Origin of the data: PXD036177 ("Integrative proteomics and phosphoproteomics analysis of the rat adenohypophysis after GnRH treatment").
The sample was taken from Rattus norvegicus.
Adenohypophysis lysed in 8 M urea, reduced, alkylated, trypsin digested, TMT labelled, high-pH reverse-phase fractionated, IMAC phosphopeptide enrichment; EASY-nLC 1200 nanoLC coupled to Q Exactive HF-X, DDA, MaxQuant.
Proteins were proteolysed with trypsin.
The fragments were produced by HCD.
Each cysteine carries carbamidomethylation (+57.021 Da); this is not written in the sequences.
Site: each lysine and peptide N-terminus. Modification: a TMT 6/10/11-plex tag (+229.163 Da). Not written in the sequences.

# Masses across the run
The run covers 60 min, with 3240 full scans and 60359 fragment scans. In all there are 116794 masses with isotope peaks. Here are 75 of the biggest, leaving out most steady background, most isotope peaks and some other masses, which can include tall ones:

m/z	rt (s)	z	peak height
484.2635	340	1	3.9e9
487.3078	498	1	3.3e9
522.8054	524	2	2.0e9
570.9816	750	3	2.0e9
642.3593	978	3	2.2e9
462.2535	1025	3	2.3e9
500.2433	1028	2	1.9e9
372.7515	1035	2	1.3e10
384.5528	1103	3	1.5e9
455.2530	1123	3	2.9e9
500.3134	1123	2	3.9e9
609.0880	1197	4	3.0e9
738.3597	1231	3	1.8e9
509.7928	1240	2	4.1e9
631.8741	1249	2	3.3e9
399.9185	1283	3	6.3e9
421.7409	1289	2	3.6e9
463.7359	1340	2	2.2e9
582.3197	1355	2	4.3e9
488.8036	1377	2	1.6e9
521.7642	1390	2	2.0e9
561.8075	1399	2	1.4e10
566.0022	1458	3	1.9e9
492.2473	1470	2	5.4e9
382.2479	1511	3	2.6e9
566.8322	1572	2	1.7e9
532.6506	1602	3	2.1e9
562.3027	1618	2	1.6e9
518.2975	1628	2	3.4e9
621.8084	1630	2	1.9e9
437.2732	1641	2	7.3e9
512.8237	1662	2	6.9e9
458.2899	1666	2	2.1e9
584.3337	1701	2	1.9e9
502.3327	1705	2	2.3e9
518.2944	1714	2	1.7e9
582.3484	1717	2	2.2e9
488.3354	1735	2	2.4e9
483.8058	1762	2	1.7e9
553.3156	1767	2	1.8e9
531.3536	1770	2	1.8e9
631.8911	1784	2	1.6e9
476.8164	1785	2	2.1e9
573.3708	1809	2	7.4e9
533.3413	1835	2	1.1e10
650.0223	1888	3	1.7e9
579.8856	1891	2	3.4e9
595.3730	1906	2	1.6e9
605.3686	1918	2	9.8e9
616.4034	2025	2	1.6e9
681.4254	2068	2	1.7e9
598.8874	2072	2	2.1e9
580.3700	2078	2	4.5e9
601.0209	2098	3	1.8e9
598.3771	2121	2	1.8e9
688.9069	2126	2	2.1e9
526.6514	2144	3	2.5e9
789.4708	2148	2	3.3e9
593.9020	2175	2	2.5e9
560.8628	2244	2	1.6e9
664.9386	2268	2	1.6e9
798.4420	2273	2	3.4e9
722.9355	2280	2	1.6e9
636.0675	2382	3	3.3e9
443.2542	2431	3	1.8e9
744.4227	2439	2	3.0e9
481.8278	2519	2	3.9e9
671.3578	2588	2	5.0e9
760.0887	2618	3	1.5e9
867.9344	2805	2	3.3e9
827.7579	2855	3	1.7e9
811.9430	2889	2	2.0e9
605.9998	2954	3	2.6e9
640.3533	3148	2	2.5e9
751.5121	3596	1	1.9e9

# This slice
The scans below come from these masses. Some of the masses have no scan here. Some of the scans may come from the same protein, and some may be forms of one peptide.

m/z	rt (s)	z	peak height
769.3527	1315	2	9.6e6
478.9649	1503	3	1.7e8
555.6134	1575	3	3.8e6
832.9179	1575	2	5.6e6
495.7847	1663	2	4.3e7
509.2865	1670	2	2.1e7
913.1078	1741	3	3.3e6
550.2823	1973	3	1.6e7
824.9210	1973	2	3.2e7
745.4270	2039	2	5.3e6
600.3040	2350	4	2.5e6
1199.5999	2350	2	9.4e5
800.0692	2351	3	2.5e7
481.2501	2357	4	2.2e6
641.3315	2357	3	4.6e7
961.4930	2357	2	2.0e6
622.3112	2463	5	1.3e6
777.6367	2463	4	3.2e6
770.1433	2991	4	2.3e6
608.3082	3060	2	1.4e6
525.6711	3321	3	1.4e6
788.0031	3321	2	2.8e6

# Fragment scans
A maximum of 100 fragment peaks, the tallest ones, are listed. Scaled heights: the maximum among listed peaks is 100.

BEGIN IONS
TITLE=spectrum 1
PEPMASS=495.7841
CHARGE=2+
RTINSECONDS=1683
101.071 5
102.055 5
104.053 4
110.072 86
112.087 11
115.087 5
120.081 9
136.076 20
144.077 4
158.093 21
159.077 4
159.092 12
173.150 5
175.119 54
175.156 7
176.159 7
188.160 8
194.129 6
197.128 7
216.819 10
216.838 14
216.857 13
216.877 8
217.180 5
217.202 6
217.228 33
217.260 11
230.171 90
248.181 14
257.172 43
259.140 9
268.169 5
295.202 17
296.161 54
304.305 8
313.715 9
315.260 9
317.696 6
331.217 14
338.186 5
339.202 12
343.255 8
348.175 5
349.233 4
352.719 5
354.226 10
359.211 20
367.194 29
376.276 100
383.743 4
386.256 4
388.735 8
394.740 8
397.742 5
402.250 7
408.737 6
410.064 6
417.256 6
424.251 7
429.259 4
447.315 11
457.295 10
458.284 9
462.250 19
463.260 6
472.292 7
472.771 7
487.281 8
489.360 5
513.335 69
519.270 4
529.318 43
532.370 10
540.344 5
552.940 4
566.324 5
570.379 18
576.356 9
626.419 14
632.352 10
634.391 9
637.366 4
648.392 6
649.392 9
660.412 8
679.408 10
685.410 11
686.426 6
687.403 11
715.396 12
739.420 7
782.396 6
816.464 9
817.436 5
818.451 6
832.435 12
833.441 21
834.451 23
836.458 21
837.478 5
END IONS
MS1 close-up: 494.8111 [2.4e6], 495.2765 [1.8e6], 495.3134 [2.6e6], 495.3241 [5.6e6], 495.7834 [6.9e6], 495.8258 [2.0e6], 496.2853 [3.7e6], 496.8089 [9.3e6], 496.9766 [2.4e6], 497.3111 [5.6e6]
Peptide matches:
1) ELGMVGR, 0.40
2) something else, 0.60
From: Mitochondrial glycine transporter (Slc25a38, A0A8L2QD79), if the peptide is right
Matched peaks: E immonium = 102.055 | M immonium = 104.053 | R-NH3 immonium = 112.087 | y1-NH3 = 158.093 | y1 = 175.119 | whole tag = 230.171 | a1 = 331.217 | b1 = 359.211 | y4 = 462.250 | b2 = 472.292 | y5 = 519.270 | b3 = 529.318 | y6 = 632.352

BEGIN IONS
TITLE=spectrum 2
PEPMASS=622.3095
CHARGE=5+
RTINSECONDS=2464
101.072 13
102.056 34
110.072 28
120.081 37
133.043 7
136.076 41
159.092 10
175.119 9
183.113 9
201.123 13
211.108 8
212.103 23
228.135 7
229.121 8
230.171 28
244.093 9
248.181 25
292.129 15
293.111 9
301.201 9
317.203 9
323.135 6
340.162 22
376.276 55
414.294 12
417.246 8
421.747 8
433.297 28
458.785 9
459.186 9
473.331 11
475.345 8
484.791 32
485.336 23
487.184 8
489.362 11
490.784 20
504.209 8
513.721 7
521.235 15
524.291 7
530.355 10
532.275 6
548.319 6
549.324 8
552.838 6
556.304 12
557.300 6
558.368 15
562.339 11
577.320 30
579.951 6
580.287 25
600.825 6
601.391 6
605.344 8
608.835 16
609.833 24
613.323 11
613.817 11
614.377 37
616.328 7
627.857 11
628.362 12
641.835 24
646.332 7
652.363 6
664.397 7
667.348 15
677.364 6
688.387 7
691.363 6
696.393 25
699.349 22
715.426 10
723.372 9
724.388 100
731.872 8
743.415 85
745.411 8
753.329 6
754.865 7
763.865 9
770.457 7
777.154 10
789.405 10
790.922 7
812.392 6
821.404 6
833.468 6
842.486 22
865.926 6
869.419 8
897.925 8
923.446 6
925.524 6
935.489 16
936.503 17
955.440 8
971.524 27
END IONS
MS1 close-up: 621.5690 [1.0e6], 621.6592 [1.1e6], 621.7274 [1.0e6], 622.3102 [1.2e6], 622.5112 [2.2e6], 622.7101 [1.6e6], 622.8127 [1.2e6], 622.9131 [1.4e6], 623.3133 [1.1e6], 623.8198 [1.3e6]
Peptide matches:
1) ALAEEVEVQDGPNEDGNMFM[Oxidation]RPGK, 0.95
From: Cytochrome c-1 (Cyc1, D3ZFQ8)
Matched peaks: Q immonium = 101.072 | E immonium = 102.056 | F immonium = 120.081 | whole tag = 230.171 | y1 = 376.276 | b2 = 414.294 | y5++ = 417.246 | y2 = 433.297 | y6-CH4SO++ = 458.785 | b3 = 485.336 | y6++ = 490.784 | y3 = 530.355 | y7++ = 556.304 | y13+++ = 579.951 | y9-CH4SO++ = 609.833 | y8++ = 613.323 | b4 = 614.377 | y9++ = 641.835 | y10-CH4SO++ = 667.348 | y10++ = 699.349 | y11-CH4SO++ = 731.872 | b5 = 743.415 | y11-H2O++ = 754.865 | y11++ = 763.865 | y12-NH3++ = 812.392 | b6 = 842.486 | y14-CH4SO++ = 865.926 | y13++ = 869.419 | y14++ = 897.925 | y15-CH4SO++ = 923.446 | y15++ = 955.440 | b7 = 971.524

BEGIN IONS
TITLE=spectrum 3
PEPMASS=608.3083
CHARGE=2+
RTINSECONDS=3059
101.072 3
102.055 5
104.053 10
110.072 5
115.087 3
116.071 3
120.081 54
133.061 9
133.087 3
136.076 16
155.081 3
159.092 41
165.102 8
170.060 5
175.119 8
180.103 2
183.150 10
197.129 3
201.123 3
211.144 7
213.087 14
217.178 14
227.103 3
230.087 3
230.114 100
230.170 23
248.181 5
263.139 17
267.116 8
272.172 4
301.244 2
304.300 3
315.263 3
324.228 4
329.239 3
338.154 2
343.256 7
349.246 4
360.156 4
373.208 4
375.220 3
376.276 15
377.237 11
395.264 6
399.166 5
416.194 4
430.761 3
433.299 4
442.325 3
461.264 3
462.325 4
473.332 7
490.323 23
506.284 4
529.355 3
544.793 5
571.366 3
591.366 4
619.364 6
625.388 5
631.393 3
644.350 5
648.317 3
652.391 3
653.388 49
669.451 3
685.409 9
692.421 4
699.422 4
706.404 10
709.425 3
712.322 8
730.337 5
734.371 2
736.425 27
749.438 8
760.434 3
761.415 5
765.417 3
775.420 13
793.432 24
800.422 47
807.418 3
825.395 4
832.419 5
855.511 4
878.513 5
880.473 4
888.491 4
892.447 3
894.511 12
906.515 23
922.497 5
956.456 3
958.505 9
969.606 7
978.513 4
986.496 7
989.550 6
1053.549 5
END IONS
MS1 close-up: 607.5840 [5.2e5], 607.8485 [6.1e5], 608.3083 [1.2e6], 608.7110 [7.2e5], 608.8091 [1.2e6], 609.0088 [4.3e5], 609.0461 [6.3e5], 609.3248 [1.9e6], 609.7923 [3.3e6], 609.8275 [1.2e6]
Peptide matches:
1) FLYM[Oxidation]WPN, 0.99
From: Methylcrotonoyl-CoA carboxylase beta chain, mitochondrial (Mccc2, Q5XIT9)
Matched peaks: M immonium = 104.053 | F immonium = 120.081 | y1 = 133.061 | Y immonium = 136.076 | W immonium = 159.092 | y2-NH3 = 213.087 | y2 = 230.114 | whole tag = 230.170 | a1 = 349.246 | b1 = 377.237 | y3-NH3 = 399.166 | y3 = 416.194 | a2 = 462.325 | b2 = 490.323 | a3 = 625.388 | b3 = 653.388 | b4-CH4SO = 736.425 | b4 = 800.422 | b5-CH4SO = 922.497 | a5 = 958.505 | b5 = 986.496

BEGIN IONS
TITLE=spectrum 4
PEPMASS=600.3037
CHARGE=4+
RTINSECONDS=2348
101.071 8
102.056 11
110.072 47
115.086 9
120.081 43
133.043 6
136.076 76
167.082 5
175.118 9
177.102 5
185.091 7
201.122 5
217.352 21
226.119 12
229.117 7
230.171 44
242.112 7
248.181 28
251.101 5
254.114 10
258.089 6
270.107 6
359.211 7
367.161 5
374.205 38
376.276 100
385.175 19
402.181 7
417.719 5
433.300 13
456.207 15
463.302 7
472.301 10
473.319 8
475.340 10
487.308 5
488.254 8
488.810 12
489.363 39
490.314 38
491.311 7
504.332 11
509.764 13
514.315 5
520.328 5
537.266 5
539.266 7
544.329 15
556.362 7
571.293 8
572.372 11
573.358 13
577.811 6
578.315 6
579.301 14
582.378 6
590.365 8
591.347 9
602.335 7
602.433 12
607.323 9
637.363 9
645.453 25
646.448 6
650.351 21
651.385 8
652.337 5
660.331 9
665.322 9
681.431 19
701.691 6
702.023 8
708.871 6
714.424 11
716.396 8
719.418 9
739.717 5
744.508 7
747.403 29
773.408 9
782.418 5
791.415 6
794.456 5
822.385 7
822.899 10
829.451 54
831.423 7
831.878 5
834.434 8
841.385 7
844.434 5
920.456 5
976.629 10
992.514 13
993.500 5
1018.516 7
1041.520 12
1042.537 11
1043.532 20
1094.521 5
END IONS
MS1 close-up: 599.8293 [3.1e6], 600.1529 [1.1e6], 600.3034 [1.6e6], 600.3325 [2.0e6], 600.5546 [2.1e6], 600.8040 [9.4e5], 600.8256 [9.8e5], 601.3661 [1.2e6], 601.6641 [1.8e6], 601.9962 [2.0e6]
Peptide matches:
1) EIEIDYTGTEPSSPCNK, 0.99
From: Cell cycle control protein (Tmem30a, A0A0G2JXG3)
Matched peaks: E immonium = 102.056 | C(cam) immonium = 133.043 | Y immonium = 136.076 | whole tag = 230.171 | b1 = 359.211 | y4++ = 374.205 | y1 = 376.276 | internal GTEP = 385.175 | y5++ = 417.719 | b2 = 472.301 | y2 = 490.314 | y7++ = 509.764 | y3 = 650.351 | b4 = 714.424 | y4 = 747.403 | b5 = 829.451 | y5 = 834.434 | b6 = 992.514 | y7 = 1018.516

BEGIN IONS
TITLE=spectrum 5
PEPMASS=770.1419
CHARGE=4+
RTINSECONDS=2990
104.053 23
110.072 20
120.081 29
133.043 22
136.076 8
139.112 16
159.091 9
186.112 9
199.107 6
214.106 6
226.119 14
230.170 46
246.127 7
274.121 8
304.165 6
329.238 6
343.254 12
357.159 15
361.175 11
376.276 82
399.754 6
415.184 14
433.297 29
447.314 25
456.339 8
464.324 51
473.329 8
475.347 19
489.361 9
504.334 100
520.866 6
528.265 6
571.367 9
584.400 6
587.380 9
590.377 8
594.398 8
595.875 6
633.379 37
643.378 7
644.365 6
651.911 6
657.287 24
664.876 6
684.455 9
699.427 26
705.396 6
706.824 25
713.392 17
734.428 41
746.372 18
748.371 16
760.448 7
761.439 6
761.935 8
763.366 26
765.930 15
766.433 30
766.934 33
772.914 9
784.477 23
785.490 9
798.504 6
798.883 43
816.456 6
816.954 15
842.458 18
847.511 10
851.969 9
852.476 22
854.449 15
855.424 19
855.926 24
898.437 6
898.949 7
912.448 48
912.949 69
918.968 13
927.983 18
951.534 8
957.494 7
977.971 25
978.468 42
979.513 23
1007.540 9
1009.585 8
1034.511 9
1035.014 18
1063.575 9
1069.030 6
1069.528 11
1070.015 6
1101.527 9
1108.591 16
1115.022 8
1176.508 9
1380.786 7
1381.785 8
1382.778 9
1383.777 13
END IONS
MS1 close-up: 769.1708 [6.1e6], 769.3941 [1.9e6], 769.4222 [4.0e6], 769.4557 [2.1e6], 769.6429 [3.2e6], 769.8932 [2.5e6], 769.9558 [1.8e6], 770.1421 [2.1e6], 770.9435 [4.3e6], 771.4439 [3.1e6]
Peptide matches:
1) VEEEDDTEHVLALNMLCLTEGAK at M+3, 0.50
2) VEEEDDTEHVLALN[Deamidated]MLCLTEGAK at M+2, 0.45
A deamidated peptide is hard to tell from a heavier isotope of the unmodified one.
From: Nucleoplasmin-3 (Npm3, D3ZYK9)
Matched peaks, assuming the first: M immonium = 104.053 | H immonium = 110.072 | C(cam) immonium = 133.043 | whole tag = 230.170 | b1 = 329.238 | y1 = 376.276 | y2 = 447.314 | y3 = 504.334 | y4 = 633.379 | b9++ = 657.287 | b10++ = 706.824 | y5 = 734.428 | b11++ = 763.366 | b12++ = 798.883 | y6 = 847.511 | b13++ = 855.424 | b13++ isotope = 855.926 | b14++ = 912.448 | b14++ isotope = 912.949 | b15++ = 977.971 | b15++ isotope = 978.468 | y7 = 1007.540 | b16++ = 1034.511 | b16++ isotope = 1035.014 | b8 = 1176.508

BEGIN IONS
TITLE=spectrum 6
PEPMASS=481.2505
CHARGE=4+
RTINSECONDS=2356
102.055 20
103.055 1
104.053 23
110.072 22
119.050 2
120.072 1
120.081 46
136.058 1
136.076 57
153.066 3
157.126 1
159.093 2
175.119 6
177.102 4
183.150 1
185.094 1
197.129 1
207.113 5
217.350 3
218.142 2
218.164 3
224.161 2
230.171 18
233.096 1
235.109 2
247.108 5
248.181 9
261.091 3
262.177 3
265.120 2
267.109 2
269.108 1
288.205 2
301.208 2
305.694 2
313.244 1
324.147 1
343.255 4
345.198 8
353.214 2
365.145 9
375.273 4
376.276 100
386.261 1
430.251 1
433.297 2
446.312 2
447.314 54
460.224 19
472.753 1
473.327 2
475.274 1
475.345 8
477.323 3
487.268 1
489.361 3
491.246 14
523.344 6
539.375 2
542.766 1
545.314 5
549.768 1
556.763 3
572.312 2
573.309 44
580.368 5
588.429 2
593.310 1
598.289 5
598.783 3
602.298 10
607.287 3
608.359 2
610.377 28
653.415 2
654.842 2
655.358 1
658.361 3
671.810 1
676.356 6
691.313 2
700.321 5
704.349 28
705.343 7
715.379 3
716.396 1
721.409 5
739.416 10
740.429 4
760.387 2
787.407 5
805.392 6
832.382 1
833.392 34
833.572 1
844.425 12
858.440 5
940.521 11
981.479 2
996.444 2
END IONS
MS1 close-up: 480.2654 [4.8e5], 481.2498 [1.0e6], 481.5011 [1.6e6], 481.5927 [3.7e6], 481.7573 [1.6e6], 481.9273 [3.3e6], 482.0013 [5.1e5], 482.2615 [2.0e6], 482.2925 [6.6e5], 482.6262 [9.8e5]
Peptide matches:
1) AEGDIEHMTEGFK, 0.99
From: Ataxin-10 (Atxn10, Q9ER24)
Matched peaks: E immonium = 102.055 | M immonium = 104.053 | H immonium = 110.072 | F immonium = 120.081 | whole tag = 230.171 | y2++ = 262.177 | b1 = 301.208 | y1 = 376.276 | b2 = 430.251 | b3 = 487.268 | b7++ = 491.246 | y2 = 523.344 | b8++ = 556.763 | y3 = 580.368 | b9-H2O++ = 598.289 | b4 = 602.298 | b9++ = 607.287 | b10++ = 671.810 | b11-H2O++ = 691.313 | b11++ = 700.321 | b5 = 715.379 | b6 = 844.425 | b7 = 981.479

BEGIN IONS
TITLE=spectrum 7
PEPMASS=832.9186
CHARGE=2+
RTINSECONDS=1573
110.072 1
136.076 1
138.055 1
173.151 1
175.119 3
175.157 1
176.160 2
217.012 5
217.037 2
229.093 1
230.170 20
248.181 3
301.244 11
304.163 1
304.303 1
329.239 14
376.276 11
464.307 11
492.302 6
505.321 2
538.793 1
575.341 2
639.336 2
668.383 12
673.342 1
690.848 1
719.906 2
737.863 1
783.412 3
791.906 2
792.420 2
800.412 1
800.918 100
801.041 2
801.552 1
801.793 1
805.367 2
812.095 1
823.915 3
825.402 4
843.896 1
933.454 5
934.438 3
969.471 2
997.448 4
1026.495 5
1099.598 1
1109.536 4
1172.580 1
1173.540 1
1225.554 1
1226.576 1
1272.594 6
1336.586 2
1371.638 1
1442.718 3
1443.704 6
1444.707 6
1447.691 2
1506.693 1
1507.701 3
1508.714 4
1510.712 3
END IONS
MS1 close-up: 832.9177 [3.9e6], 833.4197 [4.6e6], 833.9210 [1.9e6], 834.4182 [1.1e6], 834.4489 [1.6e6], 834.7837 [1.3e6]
Peptide matches:
1) VYM[Oxidation]GGEDYEK, 0.99
From: Similar to indolethylamine N-methyltransferase, isoform CRA_a (Inmt, A6K0X3)
Matched peaks: Y immonium = 136.076 | whole tag = 230.170 | a1 = 301.244 | b1 = 329.239 | y1 = 376.276 | a2 = 464.307 | b2 = 492.302 | y2 = 505.321 | b3-CH4SO = 575.341 | b3 = 639.336 | y3 = 668.383 | y4 = 783.412 | p-CH4SO++ = 800.918 | p-H2O++ = 823.915 | b7-CH4SO = 933.454 | y6 = 969.471 | b7 = 997.448 | y7 = 1026.495 | y8-CH4SO = 1109.536 | y8 = 1173.540 | b9-CH4SO = 1225.554 | y9-CH4SO = 1272.594 | y9 = 1336.586

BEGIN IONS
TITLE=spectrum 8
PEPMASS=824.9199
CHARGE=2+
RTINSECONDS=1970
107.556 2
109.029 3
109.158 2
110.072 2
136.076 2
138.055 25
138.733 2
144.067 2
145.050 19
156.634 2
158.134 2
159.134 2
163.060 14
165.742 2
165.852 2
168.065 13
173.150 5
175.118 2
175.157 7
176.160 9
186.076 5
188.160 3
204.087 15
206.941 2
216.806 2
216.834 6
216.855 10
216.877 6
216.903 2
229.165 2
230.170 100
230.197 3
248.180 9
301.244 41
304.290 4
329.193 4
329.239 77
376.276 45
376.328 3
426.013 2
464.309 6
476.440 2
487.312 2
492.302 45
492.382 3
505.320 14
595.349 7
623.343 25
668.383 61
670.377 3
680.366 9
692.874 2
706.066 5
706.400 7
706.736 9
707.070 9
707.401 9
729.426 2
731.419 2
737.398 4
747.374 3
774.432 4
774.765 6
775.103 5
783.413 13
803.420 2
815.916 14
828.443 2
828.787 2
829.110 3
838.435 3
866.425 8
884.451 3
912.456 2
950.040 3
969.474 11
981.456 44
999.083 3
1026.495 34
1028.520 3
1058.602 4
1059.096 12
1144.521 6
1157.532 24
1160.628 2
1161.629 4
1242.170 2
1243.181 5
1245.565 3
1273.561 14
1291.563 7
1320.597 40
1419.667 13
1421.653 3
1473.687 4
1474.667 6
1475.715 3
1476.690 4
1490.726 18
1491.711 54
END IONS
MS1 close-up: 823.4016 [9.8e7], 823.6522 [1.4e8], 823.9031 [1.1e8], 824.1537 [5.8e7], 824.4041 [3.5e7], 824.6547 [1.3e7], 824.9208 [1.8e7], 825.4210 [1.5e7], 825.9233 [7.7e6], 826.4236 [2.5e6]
Compared with scan 7, this peptide measures about 16.00 Da lighter. The peaks in common include that scan's b1, b2, y1, y2, y3, y4, y6 and y7. Shifted by that mass: scan 7's b3 to 623.343, b7 to 981.456, y8 to 1157.532, y9 to 1320.597.
Peptide matches:
1) VYMGGEDYEK, 0.99
From: Similar to indolethylamine N-methyltransferase, isoform CRA_a (Inmt, A6K0X3)
Matched peaks: Y immonium = 136.076 | whole tag = 230.170 | a1 = 301.244 | b1 = 329.239 | y1 = 376.276 | a2 = 464.309 | y2-H2O = 487.312 | b2 = 492.302 | y2 = 505.320 | a3 = 595.349 | b3 = 623.343 | y3 = 668.383 | b4 = 680.366 | y4 = 783.413 | p-H2O++ = 815.916 | a6 = 838.435 | b6 = 866.425 | y5 = 912.456 | y6 = 969.474 | b7 = 981.456 | y7 = 1026.495 | b8 = 1144.521 | y8 = 1157.532 | a9 = 1245.565 | b9 = 1273.561 | y9 = 1320.597

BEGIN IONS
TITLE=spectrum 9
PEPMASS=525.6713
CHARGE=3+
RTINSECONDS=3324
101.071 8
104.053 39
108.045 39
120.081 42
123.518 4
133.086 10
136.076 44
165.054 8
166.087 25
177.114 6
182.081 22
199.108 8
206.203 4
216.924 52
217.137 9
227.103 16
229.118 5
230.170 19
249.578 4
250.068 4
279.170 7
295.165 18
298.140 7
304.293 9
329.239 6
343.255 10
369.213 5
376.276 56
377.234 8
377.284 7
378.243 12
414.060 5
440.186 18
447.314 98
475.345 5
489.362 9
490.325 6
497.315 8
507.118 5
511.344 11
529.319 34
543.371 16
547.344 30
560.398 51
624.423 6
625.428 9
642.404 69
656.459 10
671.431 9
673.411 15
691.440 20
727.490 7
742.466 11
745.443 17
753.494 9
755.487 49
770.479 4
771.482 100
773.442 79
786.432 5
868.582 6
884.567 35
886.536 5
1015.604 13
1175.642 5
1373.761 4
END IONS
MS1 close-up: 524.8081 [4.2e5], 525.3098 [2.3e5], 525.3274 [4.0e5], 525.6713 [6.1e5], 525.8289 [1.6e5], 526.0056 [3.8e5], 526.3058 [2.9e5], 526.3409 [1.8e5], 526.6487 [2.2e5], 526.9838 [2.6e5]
Peptide matches:
1) VTLLDIMIAK, 0.99
From: Ataxin-10 (Atxn10, Q9ER24)
Matched peaks: M immonium = 104.053 | whole tag = 230.170 | b1 = 329.239 | y1 = 376.276 | y2 = 447.314 | b3 = 543.371 | y3 = 560.398 | b4 = 656.459 | y4 = 691.440 | b5 = 771.482 | b6 = 884.567 | b7 = 1015.604

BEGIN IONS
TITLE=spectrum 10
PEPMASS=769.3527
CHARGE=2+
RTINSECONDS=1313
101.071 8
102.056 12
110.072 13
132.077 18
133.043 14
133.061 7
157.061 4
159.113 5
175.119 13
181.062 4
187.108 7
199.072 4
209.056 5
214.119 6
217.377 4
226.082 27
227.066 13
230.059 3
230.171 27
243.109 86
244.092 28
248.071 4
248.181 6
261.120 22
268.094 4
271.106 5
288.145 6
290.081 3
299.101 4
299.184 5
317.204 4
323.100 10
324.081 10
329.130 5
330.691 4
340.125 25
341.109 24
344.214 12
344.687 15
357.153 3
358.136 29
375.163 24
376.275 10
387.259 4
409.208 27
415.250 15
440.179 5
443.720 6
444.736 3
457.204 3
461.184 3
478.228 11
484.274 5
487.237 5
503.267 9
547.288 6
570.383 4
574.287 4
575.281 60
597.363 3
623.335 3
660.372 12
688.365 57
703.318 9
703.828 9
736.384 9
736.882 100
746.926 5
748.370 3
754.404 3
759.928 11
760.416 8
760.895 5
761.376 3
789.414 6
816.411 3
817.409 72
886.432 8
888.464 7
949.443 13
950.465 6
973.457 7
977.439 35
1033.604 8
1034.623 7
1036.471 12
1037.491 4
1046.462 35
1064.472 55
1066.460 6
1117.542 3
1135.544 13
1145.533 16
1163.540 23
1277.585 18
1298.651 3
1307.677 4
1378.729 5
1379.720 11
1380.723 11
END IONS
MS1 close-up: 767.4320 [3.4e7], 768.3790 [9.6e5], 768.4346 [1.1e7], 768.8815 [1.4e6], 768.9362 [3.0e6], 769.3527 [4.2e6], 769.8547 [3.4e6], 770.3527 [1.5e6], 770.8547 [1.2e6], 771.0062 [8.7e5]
Peptide matches:
1) NACIECSVNQN, 0.99
From: Ataxin-10 (Atxn10, Q9ER24)
Matched peaks: Q immonium = 101.071 | E immonium = 102.056 | C(cam) immonium = 133.043 | y1 = 133.061 | whole tag = 230.171 | y2-H2O = 243.109 | y2-NH3 = 244.092 | y2 = 261.120 | b1 = 344.214 | y3-H2O = 357.153 | y3-NH3 = 358.136 | y3 = 375.163 | a2 = 387.259 | b2 = 415.250 | y4-NH3 = 457.204 | internal CSVN = 461.184 | a3 = 547.288 | b3 = 575.281 | a4 = 660.372 | b4 = 688.365 | a5 = 789.414 | b5 = 817.409 | a6 = 949.443 | b6 = 977.439 | a7 = 1036.471 | b7-H2O = 1046.462 | b7 = 1064.472 | a8 = 1135.544 | b8-H2O = 1145.533 | b8 = 1163.540 | b9 = 1277.585

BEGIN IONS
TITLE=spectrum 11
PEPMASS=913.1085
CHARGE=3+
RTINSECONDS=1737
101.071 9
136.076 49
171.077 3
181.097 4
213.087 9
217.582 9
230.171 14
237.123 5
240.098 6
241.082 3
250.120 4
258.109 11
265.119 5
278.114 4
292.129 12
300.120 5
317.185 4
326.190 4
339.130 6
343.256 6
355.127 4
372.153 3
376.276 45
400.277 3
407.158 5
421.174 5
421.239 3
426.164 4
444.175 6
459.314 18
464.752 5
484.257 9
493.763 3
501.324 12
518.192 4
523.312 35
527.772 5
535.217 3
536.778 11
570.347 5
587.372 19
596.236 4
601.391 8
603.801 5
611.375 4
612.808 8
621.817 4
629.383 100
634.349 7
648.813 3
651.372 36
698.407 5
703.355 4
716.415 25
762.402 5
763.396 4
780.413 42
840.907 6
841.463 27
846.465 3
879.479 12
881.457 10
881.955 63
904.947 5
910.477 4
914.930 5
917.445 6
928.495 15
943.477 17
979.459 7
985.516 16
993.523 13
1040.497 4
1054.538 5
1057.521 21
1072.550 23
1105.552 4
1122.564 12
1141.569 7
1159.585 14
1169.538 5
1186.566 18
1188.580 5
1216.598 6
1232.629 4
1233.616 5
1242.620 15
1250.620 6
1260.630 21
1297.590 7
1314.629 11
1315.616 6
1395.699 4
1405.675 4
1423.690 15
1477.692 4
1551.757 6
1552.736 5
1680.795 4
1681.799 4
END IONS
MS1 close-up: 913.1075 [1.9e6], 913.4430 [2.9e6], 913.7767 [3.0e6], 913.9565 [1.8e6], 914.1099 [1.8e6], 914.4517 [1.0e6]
Peptide matches:
1) LGTQPDSGSSTYQENYEQM[Oxidation]K, 0.99
From: Methylcrotonoyl-CoA carboxylase beta chain, mitochondrial (Mccc2, Q5XIT9)
Matched peaks: Q immonium = 101.071 | Y immonium = 136.076 | internal PD = 213.087 | whole tag = 230.171 | internal TY-CO = 237.123 | internal QE-H2O = 240.098 | internal NY-CO = 250.120 | internal QE = 258.109 | internal TY = 265.119 | internal NY = 278.114 | internal YQ = 292.129 | internal PDS = 300.120 | y3++ = 326.190 | b1 = 343.256 | internal QEN = 372.153 | y1 = 376.276 | b2 = 400.277 | internal ENY = 407.158 | internal YQE = 421.174 | internal PDSGS = 444.175 | y2-CH4SO = 459.314 | b3 = 501.324 | y2 = 523.312 | internal YQEN = 535.217 | y3-CH4SO = 587.372 | a4 = 601.391 | b4-H2O = 611.375 | b4 = 629.383 | y3-NH3 = 634.349 | y8-H2O++ = 648.813 | y3 = 651.372 | y4-CH4SO = 716.415 | y4-H2O = 762.402 | y4 = 780.413 | b6 = 841.463 | y5-CH4SO = 879.479 | b7-H2O = 910.477 | b7 = 928.495 | y5 = 943.477 | b8 = 985.516 | y6-CH4SO = 993.523 | y6-NH3 = 1040.497 | b9-H2O = 1054.538 | y6 = 1057.521 | b9 = 1072.550 | y7-CH4SO = 1122.564 | b10-H2O = 1141.569 | b10 = 1159.585 | y7 = 1186.566 | a11 = 1232.629 | b11-H2O = 1242.620 | y8-CH4SO = 1250.620 | b11 = 1260.630 | y8-NH3 = 1297.590 | y8 = 1314.629 | a12 = 1395.699 | b12-H2O = 1405.675 | b12 = 1423.690 | y9 = 1477.692 | b13 = 1551.757 | b14 = 1680.795 | b14 isotope = 1681.799

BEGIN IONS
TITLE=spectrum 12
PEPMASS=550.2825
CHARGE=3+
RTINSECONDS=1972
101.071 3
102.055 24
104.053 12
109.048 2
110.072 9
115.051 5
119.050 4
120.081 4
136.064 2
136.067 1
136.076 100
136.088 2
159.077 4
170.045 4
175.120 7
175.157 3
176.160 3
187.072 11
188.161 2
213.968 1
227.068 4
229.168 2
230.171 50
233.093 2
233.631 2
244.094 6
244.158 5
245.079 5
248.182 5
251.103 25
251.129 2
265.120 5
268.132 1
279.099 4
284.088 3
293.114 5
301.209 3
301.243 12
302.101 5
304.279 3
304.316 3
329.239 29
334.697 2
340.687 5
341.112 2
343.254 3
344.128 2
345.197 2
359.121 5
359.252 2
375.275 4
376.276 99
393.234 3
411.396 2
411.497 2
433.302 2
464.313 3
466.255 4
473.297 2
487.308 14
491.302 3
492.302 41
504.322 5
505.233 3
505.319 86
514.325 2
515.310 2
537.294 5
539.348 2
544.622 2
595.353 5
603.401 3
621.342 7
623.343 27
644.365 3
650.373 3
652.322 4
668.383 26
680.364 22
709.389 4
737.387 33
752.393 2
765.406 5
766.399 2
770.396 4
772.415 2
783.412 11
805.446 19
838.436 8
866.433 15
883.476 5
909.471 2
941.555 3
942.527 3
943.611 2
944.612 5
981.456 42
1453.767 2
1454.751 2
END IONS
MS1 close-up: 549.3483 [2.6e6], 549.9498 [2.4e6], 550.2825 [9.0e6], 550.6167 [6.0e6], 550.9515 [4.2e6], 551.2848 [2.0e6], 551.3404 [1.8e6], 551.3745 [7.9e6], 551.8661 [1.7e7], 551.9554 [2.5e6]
The same neutral mass as scan 8, in a different charge state and at about the same time. Shared peaks include that scan's b3, b4, b6, b7, y1, y2, y3 and y4.
Peptide matches:
1) VYMGGEDYEK, 0.99
From: Similar to indolethylamine N-methyltransferase, isoform CRA_a (Inmt, A6K0X3)
Matched peaks: E immonium = 102.055 | M immonium = 104.053 | internal GG = 115.051 | Y immonium = 136.076 | internal GE-CO = 159.077 | internal GE = 187.072 | internal ED-H2O = 227.068 | whole tag = 230.171 | internal GGE = 244.094 | y2-H2O++ = 244.158 | internal ED = 245.079 | internal DY-CO = 251.103 | internal YE-CO = 265.120 | internal DY = 279.099 | internal GED-H2O = 284.088 | internal YE = 293.114 | a1 = 301.243 | internal GED = 302.101 | b1 = 329.239 | y3++ = 334.697 | internal GGED = 359.121 | y1-NH3 = 359.252 | y1 = 376.276 | y2-H2O = 487.308 | b2 = 492.302 | y7-NH3++ = 505.233 | y2 = 505.319 | a3 = 595.353 | b3 = 623.343 | y3-H2O = 650.373 | y3 = 668.383 | b4 = 680.364 | a5 = 709.389 | b5 = 737.387 | y4-H2O = 765.406 | y4 = 783.412 | a6 = 838.436 | b6 = 866.433 | b7 = 981.456

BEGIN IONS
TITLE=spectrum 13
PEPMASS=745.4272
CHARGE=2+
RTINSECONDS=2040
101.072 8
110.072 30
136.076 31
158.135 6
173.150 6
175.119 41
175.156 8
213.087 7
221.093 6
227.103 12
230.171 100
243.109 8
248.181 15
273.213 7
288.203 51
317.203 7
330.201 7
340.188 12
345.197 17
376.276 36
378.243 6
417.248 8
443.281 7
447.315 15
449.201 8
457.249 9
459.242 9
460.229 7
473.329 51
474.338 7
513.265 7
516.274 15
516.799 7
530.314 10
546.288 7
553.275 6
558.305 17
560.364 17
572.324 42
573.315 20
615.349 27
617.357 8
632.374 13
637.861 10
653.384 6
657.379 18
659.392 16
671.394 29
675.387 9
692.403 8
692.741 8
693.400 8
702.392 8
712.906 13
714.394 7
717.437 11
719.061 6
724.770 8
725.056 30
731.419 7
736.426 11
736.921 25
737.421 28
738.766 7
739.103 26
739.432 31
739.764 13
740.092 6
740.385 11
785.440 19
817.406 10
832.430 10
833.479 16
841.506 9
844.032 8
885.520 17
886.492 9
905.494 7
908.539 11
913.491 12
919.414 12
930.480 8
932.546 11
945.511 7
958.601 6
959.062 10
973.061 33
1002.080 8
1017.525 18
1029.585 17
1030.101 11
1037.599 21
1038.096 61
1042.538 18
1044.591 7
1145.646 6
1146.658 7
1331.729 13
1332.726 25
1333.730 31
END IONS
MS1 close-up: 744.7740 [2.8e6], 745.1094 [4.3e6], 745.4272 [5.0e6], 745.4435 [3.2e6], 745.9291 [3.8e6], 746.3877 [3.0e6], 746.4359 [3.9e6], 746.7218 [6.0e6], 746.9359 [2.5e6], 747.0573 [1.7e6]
Peptide matches:
1) DNVVCLSPK, 0.99
From: 60S ribosomal export protein NMD3 (Nmd3, F6PUQ7)
Matched peaks: whole tag = 230.171 | a1 = 317.203 | b1 = 345.197 | y1 = 376.276 | y5++ = 417.248 | b2 = 459.242 | y2 = 473.329 | a3 = 530.314 | b3 = 558.305 | y3 = 560.364 | b4 = 657.379 | p-H2O++ = 736.426 | p-NH3++ = 736.921 | p-NH3++ isotope = 737.421 | b5 = 817.406 | y5 = 833.479 | b6 = 930.480 | y6 = 932.546 | b7 = 1017.525 | y8 = 1145.646 | y8 isotope = 1146.658

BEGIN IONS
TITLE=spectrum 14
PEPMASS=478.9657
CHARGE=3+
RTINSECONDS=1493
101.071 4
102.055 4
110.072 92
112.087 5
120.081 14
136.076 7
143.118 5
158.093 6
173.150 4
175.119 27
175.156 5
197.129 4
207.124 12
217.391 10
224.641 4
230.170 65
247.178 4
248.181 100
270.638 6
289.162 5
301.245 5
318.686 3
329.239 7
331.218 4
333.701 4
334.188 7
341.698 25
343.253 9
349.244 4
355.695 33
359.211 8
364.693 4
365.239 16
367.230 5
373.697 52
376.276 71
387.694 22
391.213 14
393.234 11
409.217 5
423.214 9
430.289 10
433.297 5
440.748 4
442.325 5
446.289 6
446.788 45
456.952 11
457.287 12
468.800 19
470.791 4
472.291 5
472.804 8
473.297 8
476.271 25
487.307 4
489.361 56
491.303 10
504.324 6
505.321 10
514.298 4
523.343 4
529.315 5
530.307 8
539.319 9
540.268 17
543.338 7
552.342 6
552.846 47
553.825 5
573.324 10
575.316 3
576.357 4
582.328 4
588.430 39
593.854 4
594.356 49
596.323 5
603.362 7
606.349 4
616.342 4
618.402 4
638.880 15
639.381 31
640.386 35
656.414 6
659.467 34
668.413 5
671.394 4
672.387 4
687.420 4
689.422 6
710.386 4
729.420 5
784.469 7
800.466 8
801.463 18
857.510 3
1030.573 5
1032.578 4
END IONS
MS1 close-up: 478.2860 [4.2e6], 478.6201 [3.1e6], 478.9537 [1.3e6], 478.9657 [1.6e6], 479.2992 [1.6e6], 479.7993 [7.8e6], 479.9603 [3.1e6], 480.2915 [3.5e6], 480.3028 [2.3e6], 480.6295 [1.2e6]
Peptide matches: unknown

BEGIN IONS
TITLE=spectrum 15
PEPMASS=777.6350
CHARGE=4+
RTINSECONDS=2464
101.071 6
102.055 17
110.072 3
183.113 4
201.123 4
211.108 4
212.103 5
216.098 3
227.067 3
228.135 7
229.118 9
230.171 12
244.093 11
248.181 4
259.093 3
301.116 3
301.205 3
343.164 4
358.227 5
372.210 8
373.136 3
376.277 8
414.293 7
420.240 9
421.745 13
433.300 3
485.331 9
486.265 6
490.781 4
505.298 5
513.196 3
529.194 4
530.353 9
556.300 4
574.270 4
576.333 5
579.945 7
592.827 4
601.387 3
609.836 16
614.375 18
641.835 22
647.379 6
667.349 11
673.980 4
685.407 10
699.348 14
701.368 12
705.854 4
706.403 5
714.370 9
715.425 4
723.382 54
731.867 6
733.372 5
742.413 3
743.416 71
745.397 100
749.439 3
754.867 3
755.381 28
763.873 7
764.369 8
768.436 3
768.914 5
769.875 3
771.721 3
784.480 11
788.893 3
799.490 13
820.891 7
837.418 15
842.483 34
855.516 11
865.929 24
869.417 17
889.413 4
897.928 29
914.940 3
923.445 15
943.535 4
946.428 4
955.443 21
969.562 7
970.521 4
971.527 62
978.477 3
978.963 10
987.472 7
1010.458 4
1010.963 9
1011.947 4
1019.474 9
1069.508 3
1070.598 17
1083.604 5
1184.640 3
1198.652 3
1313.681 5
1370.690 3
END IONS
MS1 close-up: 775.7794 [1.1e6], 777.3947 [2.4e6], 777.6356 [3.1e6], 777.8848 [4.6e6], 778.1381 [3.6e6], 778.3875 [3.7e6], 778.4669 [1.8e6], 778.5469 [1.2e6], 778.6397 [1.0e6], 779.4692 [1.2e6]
Same neutral mass as scan 2, in a different charge state and at about the same time. Recurring here: scan 2's y7++, y9++, y10++, y11++, y13++, y13+++, y14++ and y15++.
Peptide matches:
1) ALAEEVEVQDGPNEDGNMFM[Oxidation]RPGK, 0.95
2) ALAEEVEVQDGPNEDGNM[Oxidation]FMRPGK, 0.05
The site of the modification is ambiguous.
From: Cytochrome c-1 (Cyc1, D3ZFQ8)
Matched peaks, assuming the first: Q immonium = 101.071 | E immonium = 102.055 | internal EV-CO = 201.123 | internal EV-H2O = 211.108 | internal PN = 212.103 | internal QD-CO = 216.098 | internal VQ = 228.135 | internal EV = 229.118 | whole tag = 230.171 | internal QD = 244.093 | internal EE = 259.093 | internal QDG = 301.116 | b1 = 301.205 | internal VQD = 343.164 | y1 = 376.277 | b2 = 414.293 | y2 = 433.300 | b3 = 485.331 | y6++ = 490.781 | internal PNEDG = 513.196 | y3 = 530.353 | y7++ = 556.300 | y13+++ = 579.945 | y9-CH4SO++ = 609.836 | b4 = 614.375 | y9++ = 641.835 | y10-CH4SO++ = 667.349 | y10++ = 699.348 | a5 = 715.425 | y11-CH4SO++ = 731.867 | b5 = 743.416 | y11-H2O++ = 754.867 | y11++ = 763.873 | y11++ isotope = 764.369 | y12-CH4SO++ = 788.893 | y12++ = 820.891 | y13-CH4SO++ = 837.418 | b6 = 842.483 | y14-CH4SO++ = 865.929 | y13++ = 869.417 | y14-NH3++ = 889.413 | y14++ = 897.928 | y15-CH4SO++ = 923.445 | a7 = 943.535 | y15-H2O++ = 946.428 | y15++ = 955.443 | b7 = 971.527 | y16-CH4SO++ = 987.472 | y16-H2O++ = 1010.458 | y16-NH3++ = 1010.963 | y16++ = 1019.474 | b8 = 1070.598 | b9 = 1198.652 | b10 = 1313.681 | b11 = 1370.690

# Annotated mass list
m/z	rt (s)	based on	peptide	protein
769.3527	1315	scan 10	NACIECSVNQN	Atxn10
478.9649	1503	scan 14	unknown	-
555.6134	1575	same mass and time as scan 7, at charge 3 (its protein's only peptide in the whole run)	VYM[Oxidation]GGEDYEK	Inmt (rests on one peptide)
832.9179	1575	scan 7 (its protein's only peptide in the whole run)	VYM[Oxidation]GGEDYEK	Inmt (rests on one peptide)
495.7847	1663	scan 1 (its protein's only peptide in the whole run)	ELGMVGR (only a guess)	Slc25a38, if the peptide is right (rests on one peptide)
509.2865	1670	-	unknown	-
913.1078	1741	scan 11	LGTQPDSGSSTYQENYEQM[Oxidation]K	Mccc2
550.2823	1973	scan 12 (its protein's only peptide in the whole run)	VYMGGEDYEK	Inmt (rests on one peptide)
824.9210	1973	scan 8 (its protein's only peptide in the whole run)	VYMGGEDYEK	Inmt (rests on one peptide)
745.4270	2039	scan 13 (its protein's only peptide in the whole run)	DNVVCLSPK	Nmd3 (rests on one peptide)
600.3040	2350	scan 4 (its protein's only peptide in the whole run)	EIEIDYTGTEPSSPCNK	Tmem30a (rests on one peptide)
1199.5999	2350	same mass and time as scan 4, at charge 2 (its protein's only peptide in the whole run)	EIEIDYTGTEPSSPCNK	Tmem30a (rests on one peptide)
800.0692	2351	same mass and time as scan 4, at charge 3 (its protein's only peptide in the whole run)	EIEIDYTGTEPSSPCNK	Tmem30a (rests on one peptide)
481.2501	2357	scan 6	AEGDIEHMTEGFK	Atxn10
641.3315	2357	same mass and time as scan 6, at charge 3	AEGDIEHMTEGFK	Atxn10
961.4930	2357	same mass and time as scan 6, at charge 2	AEGDIEHMTEGFK	Atxn10
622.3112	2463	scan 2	ALAEEVEVQDGPNEDGNMFM[Oxidation]RPGK	Cyc1
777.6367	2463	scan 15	ALAEEVEVQDGPNEDGNMFM[Oxidation]RPGK (site uncertain)	Cyc1
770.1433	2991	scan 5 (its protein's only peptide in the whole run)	VEEEDDTEHVLALNMLCLTEGAK at M+3 (uncertain)	Npm3 (rests on one peptide)
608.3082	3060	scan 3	FLYM[Oxidation]WPN	Mccc2
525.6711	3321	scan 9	VTLLDIMIAK	Atxn10
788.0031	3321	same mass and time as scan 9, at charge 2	VTLLDIMIAK	Atxn10

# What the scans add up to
- Scans 3 and 11: 2 peptides of Methylcrotonoyl-CoA carboxylase beta chain, mitochondrial (Mccc2, Q5XIT9). These scans cover residues 31-50 and 461-467 of its 563 residues.
- Scans 6, 9 and 10: 3 peptides of Ataxin-10 (Atxn10, Q9ER24). These scans cover residues 90-100, 244-253 and 359-371 of its 475 residues.